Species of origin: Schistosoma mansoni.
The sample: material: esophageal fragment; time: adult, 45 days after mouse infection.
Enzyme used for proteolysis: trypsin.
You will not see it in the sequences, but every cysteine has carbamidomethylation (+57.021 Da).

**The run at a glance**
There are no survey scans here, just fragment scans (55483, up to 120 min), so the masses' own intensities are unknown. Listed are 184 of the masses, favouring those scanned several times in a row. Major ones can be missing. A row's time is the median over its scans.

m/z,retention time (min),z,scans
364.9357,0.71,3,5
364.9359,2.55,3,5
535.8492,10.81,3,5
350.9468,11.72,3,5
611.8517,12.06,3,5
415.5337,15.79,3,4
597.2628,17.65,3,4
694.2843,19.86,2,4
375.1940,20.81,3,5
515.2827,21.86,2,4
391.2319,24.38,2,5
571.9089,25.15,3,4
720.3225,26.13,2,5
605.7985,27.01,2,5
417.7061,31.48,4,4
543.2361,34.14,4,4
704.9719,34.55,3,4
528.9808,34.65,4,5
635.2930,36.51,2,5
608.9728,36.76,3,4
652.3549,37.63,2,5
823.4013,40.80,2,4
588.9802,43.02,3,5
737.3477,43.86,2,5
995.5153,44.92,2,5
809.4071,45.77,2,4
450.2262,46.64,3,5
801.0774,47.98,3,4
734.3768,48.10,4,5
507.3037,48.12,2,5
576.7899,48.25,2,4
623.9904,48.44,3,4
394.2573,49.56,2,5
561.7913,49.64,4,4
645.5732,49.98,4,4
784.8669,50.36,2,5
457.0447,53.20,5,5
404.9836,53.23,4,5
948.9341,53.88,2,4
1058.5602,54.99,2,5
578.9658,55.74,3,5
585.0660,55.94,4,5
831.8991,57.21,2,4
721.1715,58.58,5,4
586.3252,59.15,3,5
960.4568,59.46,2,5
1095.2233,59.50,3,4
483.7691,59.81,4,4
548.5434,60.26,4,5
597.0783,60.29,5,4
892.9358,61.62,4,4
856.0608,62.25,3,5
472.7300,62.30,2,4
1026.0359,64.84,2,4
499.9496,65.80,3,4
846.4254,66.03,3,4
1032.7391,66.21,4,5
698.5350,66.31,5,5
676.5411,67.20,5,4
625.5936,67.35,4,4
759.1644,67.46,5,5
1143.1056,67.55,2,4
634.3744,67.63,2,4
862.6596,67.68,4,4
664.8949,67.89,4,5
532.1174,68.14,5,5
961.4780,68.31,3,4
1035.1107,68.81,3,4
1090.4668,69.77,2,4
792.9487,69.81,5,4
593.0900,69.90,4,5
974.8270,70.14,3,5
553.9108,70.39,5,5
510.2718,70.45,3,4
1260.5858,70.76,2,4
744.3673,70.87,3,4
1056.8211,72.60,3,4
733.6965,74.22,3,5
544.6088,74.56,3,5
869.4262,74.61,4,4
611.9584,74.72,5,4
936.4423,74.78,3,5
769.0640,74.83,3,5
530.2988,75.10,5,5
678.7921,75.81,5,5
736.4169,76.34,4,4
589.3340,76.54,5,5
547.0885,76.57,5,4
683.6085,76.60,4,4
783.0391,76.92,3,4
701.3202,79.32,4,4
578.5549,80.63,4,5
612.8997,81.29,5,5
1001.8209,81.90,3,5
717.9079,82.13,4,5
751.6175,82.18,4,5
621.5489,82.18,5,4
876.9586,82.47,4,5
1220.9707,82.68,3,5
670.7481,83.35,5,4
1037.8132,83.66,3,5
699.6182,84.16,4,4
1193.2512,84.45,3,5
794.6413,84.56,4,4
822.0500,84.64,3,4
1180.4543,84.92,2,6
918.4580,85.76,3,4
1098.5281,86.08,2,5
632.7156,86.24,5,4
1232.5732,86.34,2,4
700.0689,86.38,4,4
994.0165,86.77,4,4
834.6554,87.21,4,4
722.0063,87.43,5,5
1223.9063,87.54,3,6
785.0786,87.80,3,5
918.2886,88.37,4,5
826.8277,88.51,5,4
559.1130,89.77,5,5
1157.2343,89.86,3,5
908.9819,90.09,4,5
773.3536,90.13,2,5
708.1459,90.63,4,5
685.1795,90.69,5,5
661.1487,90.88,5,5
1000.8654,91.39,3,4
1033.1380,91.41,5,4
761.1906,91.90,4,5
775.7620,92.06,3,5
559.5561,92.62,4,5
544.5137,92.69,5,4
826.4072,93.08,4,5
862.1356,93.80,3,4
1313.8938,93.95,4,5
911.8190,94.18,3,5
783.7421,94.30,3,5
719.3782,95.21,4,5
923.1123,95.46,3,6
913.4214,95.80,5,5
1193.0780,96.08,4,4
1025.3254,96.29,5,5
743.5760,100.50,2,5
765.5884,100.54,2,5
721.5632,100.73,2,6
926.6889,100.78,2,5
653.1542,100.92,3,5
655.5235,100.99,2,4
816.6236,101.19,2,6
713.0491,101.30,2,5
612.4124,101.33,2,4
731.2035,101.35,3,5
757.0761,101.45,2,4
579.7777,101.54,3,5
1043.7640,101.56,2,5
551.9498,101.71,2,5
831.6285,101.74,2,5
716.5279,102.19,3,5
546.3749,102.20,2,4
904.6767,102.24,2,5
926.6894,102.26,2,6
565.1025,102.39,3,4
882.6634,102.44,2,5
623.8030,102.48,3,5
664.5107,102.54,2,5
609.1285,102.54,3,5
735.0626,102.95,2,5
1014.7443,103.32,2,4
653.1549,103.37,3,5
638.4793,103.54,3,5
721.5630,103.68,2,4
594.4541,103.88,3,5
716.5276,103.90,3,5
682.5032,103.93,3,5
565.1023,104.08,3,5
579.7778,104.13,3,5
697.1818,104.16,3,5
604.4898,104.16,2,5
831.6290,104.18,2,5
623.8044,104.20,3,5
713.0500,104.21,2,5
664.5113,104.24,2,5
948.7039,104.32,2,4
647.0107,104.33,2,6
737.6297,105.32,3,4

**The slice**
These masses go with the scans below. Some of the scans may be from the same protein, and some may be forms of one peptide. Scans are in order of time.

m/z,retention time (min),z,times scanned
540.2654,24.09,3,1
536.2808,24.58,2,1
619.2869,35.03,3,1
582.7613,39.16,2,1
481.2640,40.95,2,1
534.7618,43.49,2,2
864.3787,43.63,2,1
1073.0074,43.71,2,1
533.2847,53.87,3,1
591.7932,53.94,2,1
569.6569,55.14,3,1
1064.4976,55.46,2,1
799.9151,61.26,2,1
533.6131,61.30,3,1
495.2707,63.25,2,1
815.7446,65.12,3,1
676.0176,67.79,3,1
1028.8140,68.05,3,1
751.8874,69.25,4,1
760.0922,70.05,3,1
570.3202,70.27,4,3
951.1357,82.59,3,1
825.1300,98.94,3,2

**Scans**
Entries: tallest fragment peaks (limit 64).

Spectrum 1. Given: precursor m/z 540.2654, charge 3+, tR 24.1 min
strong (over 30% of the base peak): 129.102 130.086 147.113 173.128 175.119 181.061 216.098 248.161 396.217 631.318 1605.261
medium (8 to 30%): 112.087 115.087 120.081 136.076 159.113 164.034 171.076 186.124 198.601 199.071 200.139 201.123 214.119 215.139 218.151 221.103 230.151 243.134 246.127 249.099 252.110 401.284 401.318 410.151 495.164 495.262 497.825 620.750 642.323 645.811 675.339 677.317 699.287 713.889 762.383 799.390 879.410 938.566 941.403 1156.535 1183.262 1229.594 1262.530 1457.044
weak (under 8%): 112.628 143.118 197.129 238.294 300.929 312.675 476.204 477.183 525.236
Explained peaks:
ion	m/z
y1+ +K	147.113
y2+ +T	248.161
y7+	762.383
y9++ +AR	495.262
y12++ +EGD	645.811
b2+ +SQ	216.098
y1-H2O+	129.102
y1-NH3+	130.086
y2-H2O+	230.151
b2-NH3+	199.071
b13-H2O++	677.317
immonium R-NH3	112.087
Leading candidate: SQLEGDARPGMTQTK
Match confidence: high

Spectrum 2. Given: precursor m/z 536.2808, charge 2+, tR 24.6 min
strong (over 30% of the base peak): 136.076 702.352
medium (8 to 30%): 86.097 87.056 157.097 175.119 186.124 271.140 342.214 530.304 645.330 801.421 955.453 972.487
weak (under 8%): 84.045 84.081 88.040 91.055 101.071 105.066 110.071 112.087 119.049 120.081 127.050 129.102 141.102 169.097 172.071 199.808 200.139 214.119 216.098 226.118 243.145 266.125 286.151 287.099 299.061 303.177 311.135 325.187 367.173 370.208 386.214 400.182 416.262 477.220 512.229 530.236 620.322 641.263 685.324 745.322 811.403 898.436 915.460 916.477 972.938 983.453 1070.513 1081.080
Explained peaks:
ion	m/z
y1+ +R	175.119
y2+ +Q	303.177
y3+ +I	416.262
y4+ +N	530.304
y5+ +D	645.330
y6+ +G	702.352
y7+ +V	801.421
y8+ +N	915.460
y9+ +G	972.487
b2+ +VG	157.097
b3+ +N	271.140
b4+ +V	370.208
y2-NH3+	286.151
y6-NH3+	685.324
y8-NH3+	898.436
y9-NH3+	955.453
a2+	129.102
a3+	243.145
a4+	342.214
internal GN	172.071
internal NV-CO	186.124
internal NV	214.119
internal GDN	287.099
internal GDNI	400.182
immonium Q-NH3	84.045
immonium L/I	86.097
immonium N	87.056
immonium D	88.040
immonium Q	101.071
immonium R-NH3	112.087
Leading candidate: VGNVGDNIQR
Match confidence: very high

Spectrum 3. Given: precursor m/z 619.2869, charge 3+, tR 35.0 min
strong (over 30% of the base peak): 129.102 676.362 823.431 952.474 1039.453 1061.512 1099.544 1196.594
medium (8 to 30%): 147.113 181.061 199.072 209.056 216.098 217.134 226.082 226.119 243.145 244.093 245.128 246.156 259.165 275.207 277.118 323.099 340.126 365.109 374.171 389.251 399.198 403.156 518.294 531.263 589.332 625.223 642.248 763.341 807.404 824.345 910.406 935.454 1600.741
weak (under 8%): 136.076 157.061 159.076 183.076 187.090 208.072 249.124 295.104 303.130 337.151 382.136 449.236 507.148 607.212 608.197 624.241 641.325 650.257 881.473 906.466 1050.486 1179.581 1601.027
Explained peaks:
ion	m/z
y1+ +K	147.113
y2+ +K	275.207
y3+ +N	389.251
y4+ +E	518.294
y5+ +A	589.332
y6+ +S	676.362
y7+ +F	823.431
y8+ +E	952.474
y9+ +F	1099.544
y10+ +P	1196.594
b2+ +EN	244.093
y1-H2O+	129.102
y8-NH3+	935.454
b2-H2O+	226.082
b3-H2O+	340.126
b6-H2O+	642.248
a2+	216.098
internal SA	159.076
internal PF-CO	217.134
internal NK	243.145
internal PF	245.128
internal FE-CO	249.124
internal FE	277.118
internal SNT	303.130
internal PFE	374.171
Leading candidate: ENNSNTPFEFSAENKK
Match confidence: very high

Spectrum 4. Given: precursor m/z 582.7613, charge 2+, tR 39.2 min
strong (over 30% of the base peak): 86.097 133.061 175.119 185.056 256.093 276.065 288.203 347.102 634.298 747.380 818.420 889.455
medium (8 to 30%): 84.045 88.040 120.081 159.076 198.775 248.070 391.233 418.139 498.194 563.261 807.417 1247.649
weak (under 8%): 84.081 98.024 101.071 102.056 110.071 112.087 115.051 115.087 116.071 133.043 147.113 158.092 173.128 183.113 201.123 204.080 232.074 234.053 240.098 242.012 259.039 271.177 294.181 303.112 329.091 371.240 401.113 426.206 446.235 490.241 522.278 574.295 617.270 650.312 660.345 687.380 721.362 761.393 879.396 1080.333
Explained peaks:
ion	m/z
y1+ +R	175.119
y2+ +L	288.203
y4+ +CD	563.261
y5+ +A	634.298
y6+ +I	747.380
y7+ +A	818.420
y8+ +A	889.455
b2+ +DC	276.065
b3+ +A	347.102
b4+ +A	418.139
y1-NH3+	158.092
y2-NH3+	271.177
y5-NH3+	617.270
b3-H2O+	329.091
a1+	88.040
a2+	248.070
internal CA-CO	204.080
internal CA	232.074
internal CAA	303.112
immonium L/I	86.097
immonium R-NH3	112.087
immonium C(cam)	133.043
Leading candidate: DCAAIACDLR
Match confidence: very high

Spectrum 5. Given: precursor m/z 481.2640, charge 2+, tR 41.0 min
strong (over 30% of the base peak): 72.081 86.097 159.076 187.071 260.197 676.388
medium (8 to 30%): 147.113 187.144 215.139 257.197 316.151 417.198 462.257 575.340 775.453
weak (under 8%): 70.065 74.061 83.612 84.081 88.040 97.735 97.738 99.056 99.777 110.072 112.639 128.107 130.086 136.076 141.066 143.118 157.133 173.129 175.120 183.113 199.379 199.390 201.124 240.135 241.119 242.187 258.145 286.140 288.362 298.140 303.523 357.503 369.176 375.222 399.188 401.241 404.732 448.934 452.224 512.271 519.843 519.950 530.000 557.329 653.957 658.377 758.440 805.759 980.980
Explained peaks:
ion	m/z
y1+ +K	147.113
y2+ +L	260.197
y3+ +D	375.222
y4+ +S	462.257
y5+ +I	575.340
y6+ +T	676.388
y7+ +V	775.453
b2+ +DA	187.071
b3+ +V	286.140
y1-NH3+	130.086
y2-H2O+	242.187
y5-H2O+	557.329
y6-H2O+	658.377
b4-H2O+	369.176
a1+	88.040
a2+	159.076
a3+	258.145
internal VT-CO	173.129
internal VT-H2O	183.113
internal TI-CO	187.144
internal VT	201.124
internal TI	215.139
internal ISD-H2O	298.140
internal ISD	316.151
internal VTIS	401.241
internal TISD	417.198
immonium V	72.081
immonium T	74.061
immonium K-NH3	84.081
immonium L/I	86.097
Leading candidate: DAVTISDLK
Match confidence: very high

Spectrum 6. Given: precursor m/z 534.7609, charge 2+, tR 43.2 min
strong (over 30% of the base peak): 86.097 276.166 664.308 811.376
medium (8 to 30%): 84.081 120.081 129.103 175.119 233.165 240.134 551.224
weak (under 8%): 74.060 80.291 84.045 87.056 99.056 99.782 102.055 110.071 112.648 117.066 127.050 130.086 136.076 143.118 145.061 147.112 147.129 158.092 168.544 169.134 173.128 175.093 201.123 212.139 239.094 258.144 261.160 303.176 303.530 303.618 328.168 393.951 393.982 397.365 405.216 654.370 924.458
Explained peaks:
ion	m/z
y1+ +R	175.119
y2+ +T	276.166
y4+ +CD	551.224
y5+ +L	664.308
y6+ +F	811.376
y7+ +I	924.458
b2+ +GS	145.061
b3+ +I	258.144
b4+ +F	405.216
y1-NH3+	158.092
b2-H2O+	127.050
b3-H2O+	240.134
a2+	117.066
internal SI-CO	173.128
internal SI	201.123
internal IF-CO	233.165
internal IF	261.160
immonium T	74.060
immonium L/I	86.097
immonium F	120.081
Leading candidate: GSIFLCDTR
Match confidence: very high

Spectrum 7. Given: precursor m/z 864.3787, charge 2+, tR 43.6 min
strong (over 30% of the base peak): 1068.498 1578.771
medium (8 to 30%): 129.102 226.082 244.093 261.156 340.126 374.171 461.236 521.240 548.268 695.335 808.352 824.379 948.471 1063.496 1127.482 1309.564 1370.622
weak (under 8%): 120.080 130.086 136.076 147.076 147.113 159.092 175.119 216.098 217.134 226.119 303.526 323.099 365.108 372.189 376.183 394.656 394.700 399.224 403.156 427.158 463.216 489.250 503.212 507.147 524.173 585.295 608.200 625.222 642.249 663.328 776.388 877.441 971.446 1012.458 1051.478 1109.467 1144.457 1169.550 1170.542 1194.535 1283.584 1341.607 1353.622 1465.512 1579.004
Compared with scan 3, the neutral mass is about 128.10 Da lighter. The peaks in common include that scan's b2+ and y1+. Moved by the same mass: that scan's y3+ to 261.156 (y2+ here), y5+ to 461.236 (y4+ here), y6+ to 548.268 (y5+ here), y7+ to 695.335 (y6+ here), y8+ to 824.379 (y7+ here).
Explained peaks:
ion	m/z
y1+ +K	147.113
y2+ +N	261.156
y4+ +AE	461.236
y5+ +S	548.268
y6+ +F	695.335
y7+ +E	824.379
y8+ +F	971.446
y9+ +P	1068.498
y10+ +T	1169.550
y11+ +N	1283.584
y12+ +S	1370.622
b2+ +EN	244.093
y1-H2O+	129.102
y1-NH3+	130.086
y3-H2O+	372.189
y9-NH3+	1051.478
b2-H2O+	226.082
b3-H2O+	340.126
b4-H2O+	427.158
b6-H2O+	642.249
a2+	216.098
internal PFE	374.171
internal PFEF	521.240
immonium F	120.080
Leading candidate: ENNSNTPFEFSAENK
Match confidence: very high

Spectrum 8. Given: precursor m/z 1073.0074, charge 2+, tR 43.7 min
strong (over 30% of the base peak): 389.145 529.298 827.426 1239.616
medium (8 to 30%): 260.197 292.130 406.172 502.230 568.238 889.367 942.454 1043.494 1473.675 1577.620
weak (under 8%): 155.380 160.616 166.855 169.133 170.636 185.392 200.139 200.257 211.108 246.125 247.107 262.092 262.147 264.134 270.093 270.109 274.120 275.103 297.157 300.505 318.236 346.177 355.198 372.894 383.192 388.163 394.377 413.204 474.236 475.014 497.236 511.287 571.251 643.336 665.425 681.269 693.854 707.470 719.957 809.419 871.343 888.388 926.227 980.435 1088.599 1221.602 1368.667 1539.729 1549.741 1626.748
Explained peaks:
ion	m/z
y2+ +IK	260.197
y5+ +PGD	529.298
y6+ +N	643.336
y8+ +PS	827.426
y9+ +D	942.454
y10+ +T	1043.494
y12+ +PV	1239.616
y13+ +E	1368.667
y15+ +GN	1539.729
y16+ +S	1626.748
b2+ +QY	292.130
b3+ +N	406.172
y5-H2O+	511.287
y8-H2O+	809.419
y12-H2O+	1221.602
b2-H2O+	274.120
b2-NH3+	275.103
b3-H2O+	388.163
b3-NH3+	389.145
b4-NH3+	502.230
b8-H2O+	888.388
b8-NH3+	889.367
a2+	264.134
internal PGD	270.109
internal PGDI	383.192
internal PVTD	413.204
internal PSNPGD	568.238
Leading candidate: QYNLSGNEPVTDPSNPGDIK
Match confidence: very high

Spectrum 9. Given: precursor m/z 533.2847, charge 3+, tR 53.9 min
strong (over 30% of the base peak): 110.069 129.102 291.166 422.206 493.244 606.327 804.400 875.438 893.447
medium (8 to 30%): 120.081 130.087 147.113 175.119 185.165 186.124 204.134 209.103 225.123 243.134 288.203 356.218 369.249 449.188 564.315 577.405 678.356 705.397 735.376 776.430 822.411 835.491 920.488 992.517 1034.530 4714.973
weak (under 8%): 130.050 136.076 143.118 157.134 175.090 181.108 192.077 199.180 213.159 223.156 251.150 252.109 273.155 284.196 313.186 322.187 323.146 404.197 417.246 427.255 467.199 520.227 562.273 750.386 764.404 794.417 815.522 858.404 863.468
Explained peaks:
ion	m/z
y1+ +K	147.113
y2+ +G	204.134
y3+ +S	291.166
y4+ +M	422.206
y5+ +A	493.244
y6+ +I	606.327
y7+ +V	705.397
y8+ +A	776.430
y9+ +S	863.468
y10+ +G	920.488
y11+ +N	1034.530
b1+ +[+42.0106]-S	130.050
b2+ +I	243.134
b3+ +L	356.218
b4+ +A	427.255
b5+ +H	564.315
b6+ +N	678.356
b7+ +G	735.376
b8+ +S	822.411
b9+ +A	893.447
b10+ +V	992.517
y1-H2O+	129.102
y1-NH3+	130.087
y2-H2O+	186.124
y3-H2O+	273.155
y4-H2O+	404.197
b2-H2O+	225.123
b8-H2O+	804.400
b9-H2O+	875.438
a8+	794.417
internal AH-CO	181.108
internal VI-CO	185.165
internal AH	209.103
internal VI	213.159
internal HN	252.109
internal AVI	284.196
internal LAH	322.187
internal AHN	323.146
immonium H	110.069
Leading candidate: [+42.0106]-SILAHNGSAVIAMSGK
Match confidence: very high

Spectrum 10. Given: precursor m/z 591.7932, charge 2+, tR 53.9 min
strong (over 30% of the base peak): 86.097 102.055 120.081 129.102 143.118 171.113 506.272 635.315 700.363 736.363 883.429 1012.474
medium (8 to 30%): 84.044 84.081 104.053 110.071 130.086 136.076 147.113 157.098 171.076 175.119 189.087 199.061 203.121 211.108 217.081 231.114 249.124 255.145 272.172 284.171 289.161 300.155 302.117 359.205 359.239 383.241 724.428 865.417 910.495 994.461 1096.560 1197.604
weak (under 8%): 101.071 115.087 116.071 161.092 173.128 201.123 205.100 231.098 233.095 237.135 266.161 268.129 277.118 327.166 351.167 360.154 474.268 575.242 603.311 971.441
Explained peaks:
ion	m/z
y1+ +R	175.119
y2+ +P	272.172
y3+ +S	359.205
y4+ +F	506.272
y5+ +E	635.315
y6+ +T	736.363
y7+ +F	883.429
y8+ +E	1012.474
b2+ +GL	171.113
b3+ +E	300.155
y2-NH3+	255.145
y7-H2O+	865.417
y8-H2O+	994.461
a2+	143.118
internal TE	231.098
internal FT-H2O	231.114
internal FT	249.124
internal EF	277.118
immonium E-H2O	84.044
immonium L/I	86.097
immonium E	102.055
immonium F	120.081
Leading candidate: GLEFTEFSPR
Match confidence: very high
Likely also present: GVSTMVTDAGEDLIVHK (3+), giving y1+ 147.113, b2+ 157.098, y2+ 284.171, y3+ 383.241, y8+ 910.495, y10+ 1096.560, y11+ 1197.604

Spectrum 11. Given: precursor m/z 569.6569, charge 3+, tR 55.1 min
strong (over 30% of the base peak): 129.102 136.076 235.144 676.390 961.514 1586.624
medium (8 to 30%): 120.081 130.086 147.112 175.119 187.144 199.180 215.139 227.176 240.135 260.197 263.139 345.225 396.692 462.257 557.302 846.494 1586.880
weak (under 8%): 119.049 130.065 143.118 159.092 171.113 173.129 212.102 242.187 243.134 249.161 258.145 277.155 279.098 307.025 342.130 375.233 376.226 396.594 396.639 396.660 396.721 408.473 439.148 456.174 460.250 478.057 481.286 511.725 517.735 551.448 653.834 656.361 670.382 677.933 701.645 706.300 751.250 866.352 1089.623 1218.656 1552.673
Relative to scan 5, this peptide measures about 745.44 Da heavier. Recurring here: scan 5's y1+, y2+, y4+ and y6+.
Explained peaks:
ion	m/z
y1+ +K	147.112
y2+ +L	260.197
y4+ +SD	462.257
y6+ +TI	676.390
y8+ +AV	846.494
y9+ +D	961.514
y10+ +K	1089.623
y11+ +E	1218.656
b2+ +VY	263.139
b3+ +L	376.226
y1-H2O+	129.102
y1-NH3+	130.086
y2-H2O+	242.187
a2+	235.144
internal AV-CO	143.118
internal AV	171.113
internal TI-CO	187.144
internal LL-CO	199.180
internal TI	215.139
internal LL	227.176
internal EK-H2O	240.135
internal LE	243.134
internal YL-CO	249.161
internal EK	258.145
internal YL	277.155
immonium Y	136.076
Leading candidate: VYLLEKDAVTISDLK
Match confidence: very high

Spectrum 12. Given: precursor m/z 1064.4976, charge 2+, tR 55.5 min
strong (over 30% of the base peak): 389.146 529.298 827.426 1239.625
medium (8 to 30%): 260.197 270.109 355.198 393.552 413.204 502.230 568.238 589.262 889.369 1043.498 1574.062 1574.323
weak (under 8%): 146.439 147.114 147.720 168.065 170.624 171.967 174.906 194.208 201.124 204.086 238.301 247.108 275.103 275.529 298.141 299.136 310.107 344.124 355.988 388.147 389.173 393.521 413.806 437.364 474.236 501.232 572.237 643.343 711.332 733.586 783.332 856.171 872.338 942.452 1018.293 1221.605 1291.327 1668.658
Against scan 8, the neutral mass is about 17.02 Da lighter. The peaks in common include scan 8's y2+, y5+, y6+, y8+, y9+, y10+ and y12+. Moved by the same mass: that scan's b2+ to 275.103, b3+ to 389.146.
Explained peaks:
ion	m/z
y1+ +K	147.114
y2+ +I	260.197
y5+ +PGD	529.298
y6+ +N	643.343
y8+ +PS	827.426
y9+ +D	942.452
y10+ +T	1043.498
y12+ +PV	1239.625
b2+ +[-17.0265]-QY	275.103
b3+ +N	389.146
b4+ +L	502.230
b5+ +S	589.262
b8+ +GNE	889.369
y12-H2O+	1221.605
b5-NH3+	572.237
b8-NH3+	872.338
a2+	247.108
a4+	474.236
internal LS	201.124
internal PGD	270.109
internal PSN	299.136
internal SGNE	388.147
internal PVTD	413.204
internal PSNPGD	568.238
Leading candidate: [-17.0265]-QYNLSGNEPVTDPSNPGDIK
Match confidence: very high

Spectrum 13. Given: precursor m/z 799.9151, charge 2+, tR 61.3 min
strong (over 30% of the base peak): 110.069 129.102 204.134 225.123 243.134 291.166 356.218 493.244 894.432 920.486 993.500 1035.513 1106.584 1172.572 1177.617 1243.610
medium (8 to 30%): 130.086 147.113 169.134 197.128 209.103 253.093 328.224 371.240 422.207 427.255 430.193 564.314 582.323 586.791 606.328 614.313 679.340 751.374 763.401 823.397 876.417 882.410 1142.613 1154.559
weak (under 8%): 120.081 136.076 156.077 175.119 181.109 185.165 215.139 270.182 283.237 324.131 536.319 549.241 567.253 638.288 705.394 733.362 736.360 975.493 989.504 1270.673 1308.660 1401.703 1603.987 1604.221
Relative to scan 9, this peptide measures about 0.98 Da heavier. Shared peaks include scan 9's y1+, y2+, y3+, y4+, y5+, y6+, y7+ and y10+. Moved by the same mass: that scan's b6+ to 679.340, b7+ to 736.360, b8+ to 823.397, b9+ to 894.432, b10+ to 993.500.
Explained peaks:
ion	m/z
y1+ +K	147.113
y2+ +G	204.134
y3+ +S	291.166
y4+ +M	422.207
y5+ +A	493.244
y6+ +I	606.328
y7+ +V	705.394
y10+ +GSA	920.486
b6+	679.340
b7+ +G	736.360
b8+ +S	823.397
b9+ +A	894.432
b10+ +V	993.500
b11+ +I	1106.584
b12+ +A	1177.617
b13+ +M	1308.660
y1-H2O+	129.102
y1-NH3+	130.086
y12-NH3+	1154.559
b9-H2O+	876.417
b10-H2O+	975.493
internal AH-CO	181.109
internal AH	209.103
immonium H	110.069
Leading candidate: [+43.0058]-SILAHNGSAVIAMSGK
Match confidence: moderate

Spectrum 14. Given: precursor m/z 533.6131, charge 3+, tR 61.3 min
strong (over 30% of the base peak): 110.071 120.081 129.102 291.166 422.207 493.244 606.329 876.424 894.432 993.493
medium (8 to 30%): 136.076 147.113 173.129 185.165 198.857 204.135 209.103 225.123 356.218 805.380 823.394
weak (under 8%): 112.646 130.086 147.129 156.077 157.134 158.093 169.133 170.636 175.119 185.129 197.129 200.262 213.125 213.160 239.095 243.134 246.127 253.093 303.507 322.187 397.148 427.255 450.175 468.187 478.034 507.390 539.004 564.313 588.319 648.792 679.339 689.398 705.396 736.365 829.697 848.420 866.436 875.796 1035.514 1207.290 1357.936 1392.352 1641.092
Relative to scan 9, the neutral mass is about 0.99 Da heavier. Shared peaks include scan 9's y1+, y2+, y3+, y4+, y5+, y6+ and y7+. Shifted by that mass: scan 9's b7+ to 736.365, b9+ to 894.432.
Explained peaks:
ion	m/z
y1+ +K	147.113
y2+ +G	204.135
y3+ +S	291.166
y4+ +M	422.207
y5+ +A	493.244
y6+ +I	606.329
y7+ +V	705.396
b7+	736.365
b9+ +SA	894.432
y1-H2O+	129.102
y1-NH3+	130.086
y6-H2O+	588.319
b9-H2O+	876.424
internal LA-CO	157.134
internal LA	185.129
internal VI-CO	185.165
internal AH	209.103
internal VI	213.160
internal LAH	322.187
immonium H	110.071
Leading candidate: [+43.0058]-SILAHNGSAVIAMSGK
Match confidence: high

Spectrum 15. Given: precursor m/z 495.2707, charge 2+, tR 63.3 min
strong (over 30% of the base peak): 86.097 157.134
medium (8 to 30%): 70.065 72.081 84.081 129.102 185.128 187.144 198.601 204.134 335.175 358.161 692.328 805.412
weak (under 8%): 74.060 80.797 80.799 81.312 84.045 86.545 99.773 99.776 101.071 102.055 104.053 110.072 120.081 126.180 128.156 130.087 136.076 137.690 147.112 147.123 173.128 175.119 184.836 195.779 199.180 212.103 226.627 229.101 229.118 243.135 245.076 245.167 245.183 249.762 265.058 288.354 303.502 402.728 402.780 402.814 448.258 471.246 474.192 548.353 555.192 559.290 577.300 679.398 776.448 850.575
Explained peaks:
ion	m/z
y1+ +K	147.112
y2+ +G	204.134
y3+ +M	335.175
y4+ +L	448.258
y5+ +E	577.300
y6+ +D	692.328
y7+ +L	805.412
b2+ +AL	185.128
y1-H2O+	129.102
y1-NH3+	130.087
y5-H2O+	559.290
a2+	157.134
internal LD	229.118
internal EL	243.135
internal DE	245.076
internal LDE	358.161
internal LLDE	471.246
immonium E-H2O	84.045
immonium K-NH3	84.081
immonium L/I	86.097
immonium E	102.055
immonium M	104.053
Leading candidate: ALLDELMGK
Match confidence: very high

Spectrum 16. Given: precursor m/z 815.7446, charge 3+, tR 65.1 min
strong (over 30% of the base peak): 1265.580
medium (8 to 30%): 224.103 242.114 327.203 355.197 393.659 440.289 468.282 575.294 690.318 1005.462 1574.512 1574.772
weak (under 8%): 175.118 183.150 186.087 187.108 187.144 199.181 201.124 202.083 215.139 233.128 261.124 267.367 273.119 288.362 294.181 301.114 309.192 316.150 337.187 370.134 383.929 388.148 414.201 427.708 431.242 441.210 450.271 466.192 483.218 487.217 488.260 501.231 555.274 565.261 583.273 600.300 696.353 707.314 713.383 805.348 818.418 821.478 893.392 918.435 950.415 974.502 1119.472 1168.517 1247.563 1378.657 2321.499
Explained peaks:
ion	m/z
y2+ +FK	294.181
y3+ +H	431.242
y4+ +G	488.260
y5+ +S	575.294
y6+ +D	690.318
y7+ +D	805.348
y8+ +L	918.435
y9+ +S	1005.462
y10+ +Y	1168.517
y11+ +P	1265.580
y12+ +L	1378.657
y15++ +GSI	818.418
b2+ +VS	187.108
b5+ +NAD	487.217
b6+ +I	600.300
b7+ +I	713.383
y11-H2O+	1247.563
b6-NH3+	583.273
b7-NH3+	696.353
internal NA	186.087
internal SI	201.124
internal SN	202.083
internal PGS-H2O	224.103
internal PY-CO	233.128
internal PGS	242.114
internal PY	261.124
internal SNA	273.119
internal NAD	301.114
internal SLD	316.150
internal IPGS	355.197
internal SNAD	388.148
internal NADI	414.201
internal PGSIL	468.282
Leading candidate: VSNADIIPGSILPYSLDDSGHFK
Match confidence: very high

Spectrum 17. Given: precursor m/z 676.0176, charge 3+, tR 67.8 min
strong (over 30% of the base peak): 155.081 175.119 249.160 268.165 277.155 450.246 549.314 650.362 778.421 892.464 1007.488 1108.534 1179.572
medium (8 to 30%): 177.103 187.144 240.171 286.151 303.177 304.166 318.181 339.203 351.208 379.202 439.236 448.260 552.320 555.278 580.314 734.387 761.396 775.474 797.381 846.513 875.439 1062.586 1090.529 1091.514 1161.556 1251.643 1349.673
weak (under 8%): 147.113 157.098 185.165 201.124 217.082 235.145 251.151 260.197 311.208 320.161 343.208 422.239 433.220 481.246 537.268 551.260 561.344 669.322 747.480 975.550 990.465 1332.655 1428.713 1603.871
Explained peaks:
ion	m/z
y1+ +R	175.119
y2+ +Q	303.177
y3+ +F	450.246
y4+ +V	549.314
y5+ +T	650.362
y6+ +Q	778.421
y7+ +N	892.464
y8+ +D	1007.488
y9+ +T	1108.534
y10+ +A	1179.572
y12+ +GL	1349.673
b2+ +LY	277.155
b5+ +VGF	580.314
b7+ +PG	734.387
y2-NH3+	286.151
y3-NH3+	433.220
y6-NH3+	761.396
y8-NH3+	990.465
y9-H2O+	1090.529
y9-NH3+	1091.514
y10-H2O+	1161.556
y12-NH3+	1332.655
y13-H2O+	1428.713
a2+	249.160
a5+	552.320
internal PG	155.081
internal VG	157.098
internal TV	201.124
internal TD	217.082
internal PGL	268.165
internal VGF	304.166
internal YVG	320.161
internal PGLA	339.203
internal PGLATD	555.278
Leading candidate: LYVGFPGLATDNQTVFQR
Match confidence: very high

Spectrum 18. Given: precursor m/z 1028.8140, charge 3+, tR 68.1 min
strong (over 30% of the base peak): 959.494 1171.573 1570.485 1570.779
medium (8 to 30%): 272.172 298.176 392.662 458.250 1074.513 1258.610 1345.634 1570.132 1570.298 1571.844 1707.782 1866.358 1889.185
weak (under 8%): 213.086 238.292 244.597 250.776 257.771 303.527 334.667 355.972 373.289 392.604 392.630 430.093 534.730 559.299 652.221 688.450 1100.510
Explained peaks:
ion	m/z
y2+ +PR	272.172
y3+ +W	458.250
y4+ +T	559.299
y8+	959.494
y9+ +D	1074.513
y10+ +P	1171.573
y11+ +S	1258.610
y12+ +S	1345.634
y16+	1707.782
internal PD	213.086
internal SPI	298.176
Leading candidate: TTDDNTSVFVSPISSSTSSPDGTELTWPR
Match confidence: high

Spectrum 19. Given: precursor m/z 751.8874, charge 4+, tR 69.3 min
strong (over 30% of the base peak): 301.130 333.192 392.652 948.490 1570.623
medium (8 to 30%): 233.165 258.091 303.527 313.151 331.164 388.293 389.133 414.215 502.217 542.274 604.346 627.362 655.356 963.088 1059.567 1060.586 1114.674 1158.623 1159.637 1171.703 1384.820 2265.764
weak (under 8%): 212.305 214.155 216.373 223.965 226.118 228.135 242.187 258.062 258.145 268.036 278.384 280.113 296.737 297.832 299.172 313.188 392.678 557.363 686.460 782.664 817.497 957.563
Explained peaks:
ion	m/z
y3+ +LKK	388.293
y6+ +LNA	686.460
y10+	1114.674
y11+ +G	1171.703
y14+ +GGV	1384.820
b2+ +YH	301.130
b3+ +I	414.215
b4+ +Q	542.274
b5+ +I	655.356
a5+	627.362
internal LGG	228.135
internal LNA	299.172
internal PCM	389.133
internal PCML	502.217
Leading candidate: YHIQICTTTPCMLGGVGSEVILNALKK picked at isotope +1
Match confidence: high

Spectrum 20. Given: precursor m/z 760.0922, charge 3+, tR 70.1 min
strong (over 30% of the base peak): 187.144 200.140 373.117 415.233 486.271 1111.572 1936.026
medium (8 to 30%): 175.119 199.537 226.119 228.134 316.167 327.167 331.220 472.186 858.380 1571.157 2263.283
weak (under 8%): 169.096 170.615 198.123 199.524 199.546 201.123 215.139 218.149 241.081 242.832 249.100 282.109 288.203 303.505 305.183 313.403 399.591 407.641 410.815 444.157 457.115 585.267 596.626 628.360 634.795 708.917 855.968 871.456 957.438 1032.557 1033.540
Explained peaks:
ion	m/z
y1+ +R	175.119
y2+ +R	331.220
y14++	855.968
y16+ +PQ	1936.026
y17++ +K	1032.557
b2+ +TI	215.139
y8-NH3+	1033.540
a2+	187.144
internal PQT	327.167
Leading candidate: TIKPQTITTMLSNLLYERR
Match confidence: high

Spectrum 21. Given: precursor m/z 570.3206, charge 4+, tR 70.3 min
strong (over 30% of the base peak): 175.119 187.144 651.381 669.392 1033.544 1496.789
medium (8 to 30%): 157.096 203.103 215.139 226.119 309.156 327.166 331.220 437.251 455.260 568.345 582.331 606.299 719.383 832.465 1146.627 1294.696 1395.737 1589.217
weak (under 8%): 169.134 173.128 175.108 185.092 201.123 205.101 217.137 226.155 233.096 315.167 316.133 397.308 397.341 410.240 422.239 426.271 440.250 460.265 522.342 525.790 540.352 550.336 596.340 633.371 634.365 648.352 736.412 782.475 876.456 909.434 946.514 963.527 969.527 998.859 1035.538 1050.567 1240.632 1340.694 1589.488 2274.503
The same neutral mass as scan 20, at another charge and at about the same time. The peaks in common include scan 20's b2+, y1+ and y2+.
Explained peaks:
ion	m/z
y1+ +R	175.119
y2+ +R	331.220
y3+ +E	460.265
y5+ +LY	736.412
y7+ +NL	963.527
y8+ +S	1050.567
y8++	525.790
y9++ +L	582.331
y10+ +M	1294.696
y11+ +T	1395.737
y12+ +T	1496.789
b2+ +TI	215.139
b5+ +KPQ	568.345
b6+ +T	669.392
b7+ +I	782.475
y4-NH3+	606.299
y5-NH3+	719.383
y6-NH3+	832.465
y7-NH3+	946.514
y8-NH3+	1033.544
y9-NH3+	1146.627
b5-H2O+	550.336
b6-H2O+	651.381
a2+	187.144
a5+	540.352
internal LS-CO	173.128
internal TT-CO	175.108
internal TT-H2O	185.092
internal LS	201.123
internal TT	203.103
internal TM-CO	205.101
internal PQ	226.119
internal KP	226.155
internal TM	233.096
internal PQT-H2O	309.156
internal LSN	315.167
internal PQT	327.166
internal PQTI	440.250
internal KPQT	455.260
Leading candidate: TIKPQTITTMLSNLLYERR
Match confidence: very high

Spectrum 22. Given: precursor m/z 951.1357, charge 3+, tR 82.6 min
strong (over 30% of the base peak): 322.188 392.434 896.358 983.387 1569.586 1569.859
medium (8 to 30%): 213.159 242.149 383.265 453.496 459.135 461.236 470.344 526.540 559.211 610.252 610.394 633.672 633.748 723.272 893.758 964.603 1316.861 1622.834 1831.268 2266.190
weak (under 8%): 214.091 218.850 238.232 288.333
Explained peaks:
ion	m/z
y2+ +FR	322.188
y7+	896.358
y8+ +S	983.387
b2+ +VL	213.159
b4+ +LG	383.265
b6+ +VQ	610.394
Leading candidate: VLLGVQISCELTNLTNLSPSCDDFR
Match confidence: high

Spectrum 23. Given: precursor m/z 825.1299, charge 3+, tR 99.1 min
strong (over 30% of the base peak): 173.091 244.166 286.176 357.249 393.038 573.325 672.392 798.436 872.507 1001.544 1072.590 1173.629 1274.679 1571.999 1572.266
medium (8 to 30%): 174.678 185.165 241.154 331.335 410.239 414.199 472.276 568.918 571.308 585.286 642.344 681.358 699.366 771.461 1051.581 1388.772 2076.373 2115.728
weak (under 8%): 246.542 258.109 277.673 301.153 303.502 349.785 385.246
Explained peaks: no assignments
Leading candidate: no confident match

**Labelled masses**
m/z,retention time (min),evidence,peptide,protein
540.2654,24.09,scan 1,SQLEGDARPGMTQTK,Luc7-like protein 3 (C4Q5Y3)
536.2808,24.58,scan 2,VGNVGDNIQR,Putative bcl2-associated athanogene (A0A3Q0KBW1)
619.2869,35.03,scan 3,ENNSNTPFEFSAENKK,Putative nadh-ubiquinone oxidoreductase 24 kD subunit (G4VK53)
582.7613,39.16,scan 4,DCAAIACDLR,Proteasome subunit beta (G4LUJ6)
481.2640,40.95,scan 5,DAVTISDLK,Proteasome subunit beta (G4LUJ6)
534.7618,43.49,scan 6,GSIFLCDTR,Serine/threonine-protein phosphatase 2A 55 kDa regulatory subunit B (A0A3Q0KG74)
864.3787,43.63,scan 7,ENNSNTPFEFSAENK,Putative nadh-ubiquinone oxidoreductase 24 kD subunit (G4VK53)
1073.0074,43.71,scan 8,QYNLSGNEPVTDPSNPGDIK,Putative bcl2-associated athanogene (A0A3Q0KBW1)
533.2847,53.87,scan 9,[+42.0106]-SILAHNGSAVIAMSGK,Proteasome subunit beta (G4LUJ6)
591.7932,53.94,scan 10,GLEFTEFSPR,UPF0587 protein (G4VMI8)
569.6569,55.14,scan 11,VYLLEKDAVTISDLK,Proteasome subunit beta (G4LUJ6)
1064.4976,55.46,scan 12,[-17.0265]-QYNLSGNEPVTDPSNPGDIK,Putative bcl2-associated athanogene (A0A3Q0KBW1)
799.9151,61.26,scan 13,[+43.0058]-SILAHNGSAVIAMSGK (uncertain),"Proteasome subunit beta (G4LUJ6), if the peptide is right"
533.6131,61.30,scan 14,[+43.0058]-SILAHNGSAVIAMSGK,Proteasome subunit beta (G4LUJ6)
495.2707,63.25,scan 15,ALLDELMGK,Luc7-like protein 3 (C4Q5Y3)
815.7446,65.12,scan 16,VSNADIIPGSILPYSLDDSGHFK,UPF0587 protein (G4VMI8)
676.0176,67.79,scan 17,LYVGFPGLATDNQTVFQR,Proteasome subunit beta (G4LUJ6)
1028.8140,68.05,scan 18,TTDDNTSVFVSPISSSTSSPDGTELTWPR,Serine/threonine-protein phosphatase 2A 55 kDa regulatory subunit B (A0A3Q0KG74)
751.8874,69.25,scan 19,YHIQICTTTPCMLGGVGSEVILNALKK picked at isotope +1,Putative nadh-ubiquinone oxidoreductase 24 kD subunit (G4VK53)
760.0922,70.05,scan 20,TIKPQTITTMLSNLLYERR,Proteasome subunit beta (G4LUJ6)
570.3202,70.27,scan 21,TIKPQTITTMLSNLLYERR,Proteasome subunit beta (G4LUJ6)
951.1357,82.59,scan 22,VLLGVQISCELTNLTNLSPSCDDFR,UPF0587 protein (G4VMI8)
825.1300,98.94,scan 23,unknown,-

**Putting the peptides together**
- Scans 1 and 15: 2 peptides of Luc7-like protein 3 (C4Q5Y3). These scans cover residues 8-16 and 171-185 of its 350 residues.
- Scans 2, 8 and 12: 2 peptides of Putative bcl2-associated athanogene (A0A3Q0KBW1). These scans cover residues 65-94 of its 308 residues.
- Scans 3, 7 and 19: 3 peptides of Putative nadh-ubiquinone oxidoreductase 24 kD subunit (G4VK53). These scans cover residues 40-55 and 124-150 of its 248 residues.
- Scans 4, 5, 9, 11, 14, 17, 20 and 21: 6 peptides of Proteasome subunit beta (G4LUJ6). These scans cover residues 2-27, 49-66, 81-99 and 187-201 of its 205 residues. Scan 13 may belong here too.
- Scans 6 and 18: 2 peptides of Serine/threonine-protein phosphatase 2A 55 kDa regulatory subunit B (A0A3Q0KG74). These scans cover residues 264-272 and 412-440 of its 511 residues.
- Scans 10, 16 and 22: 3 peptides of UPF0587 protein (G4VMI8). These scans cover residues 2-26, 73-95 and 104-113 of its 162 residues.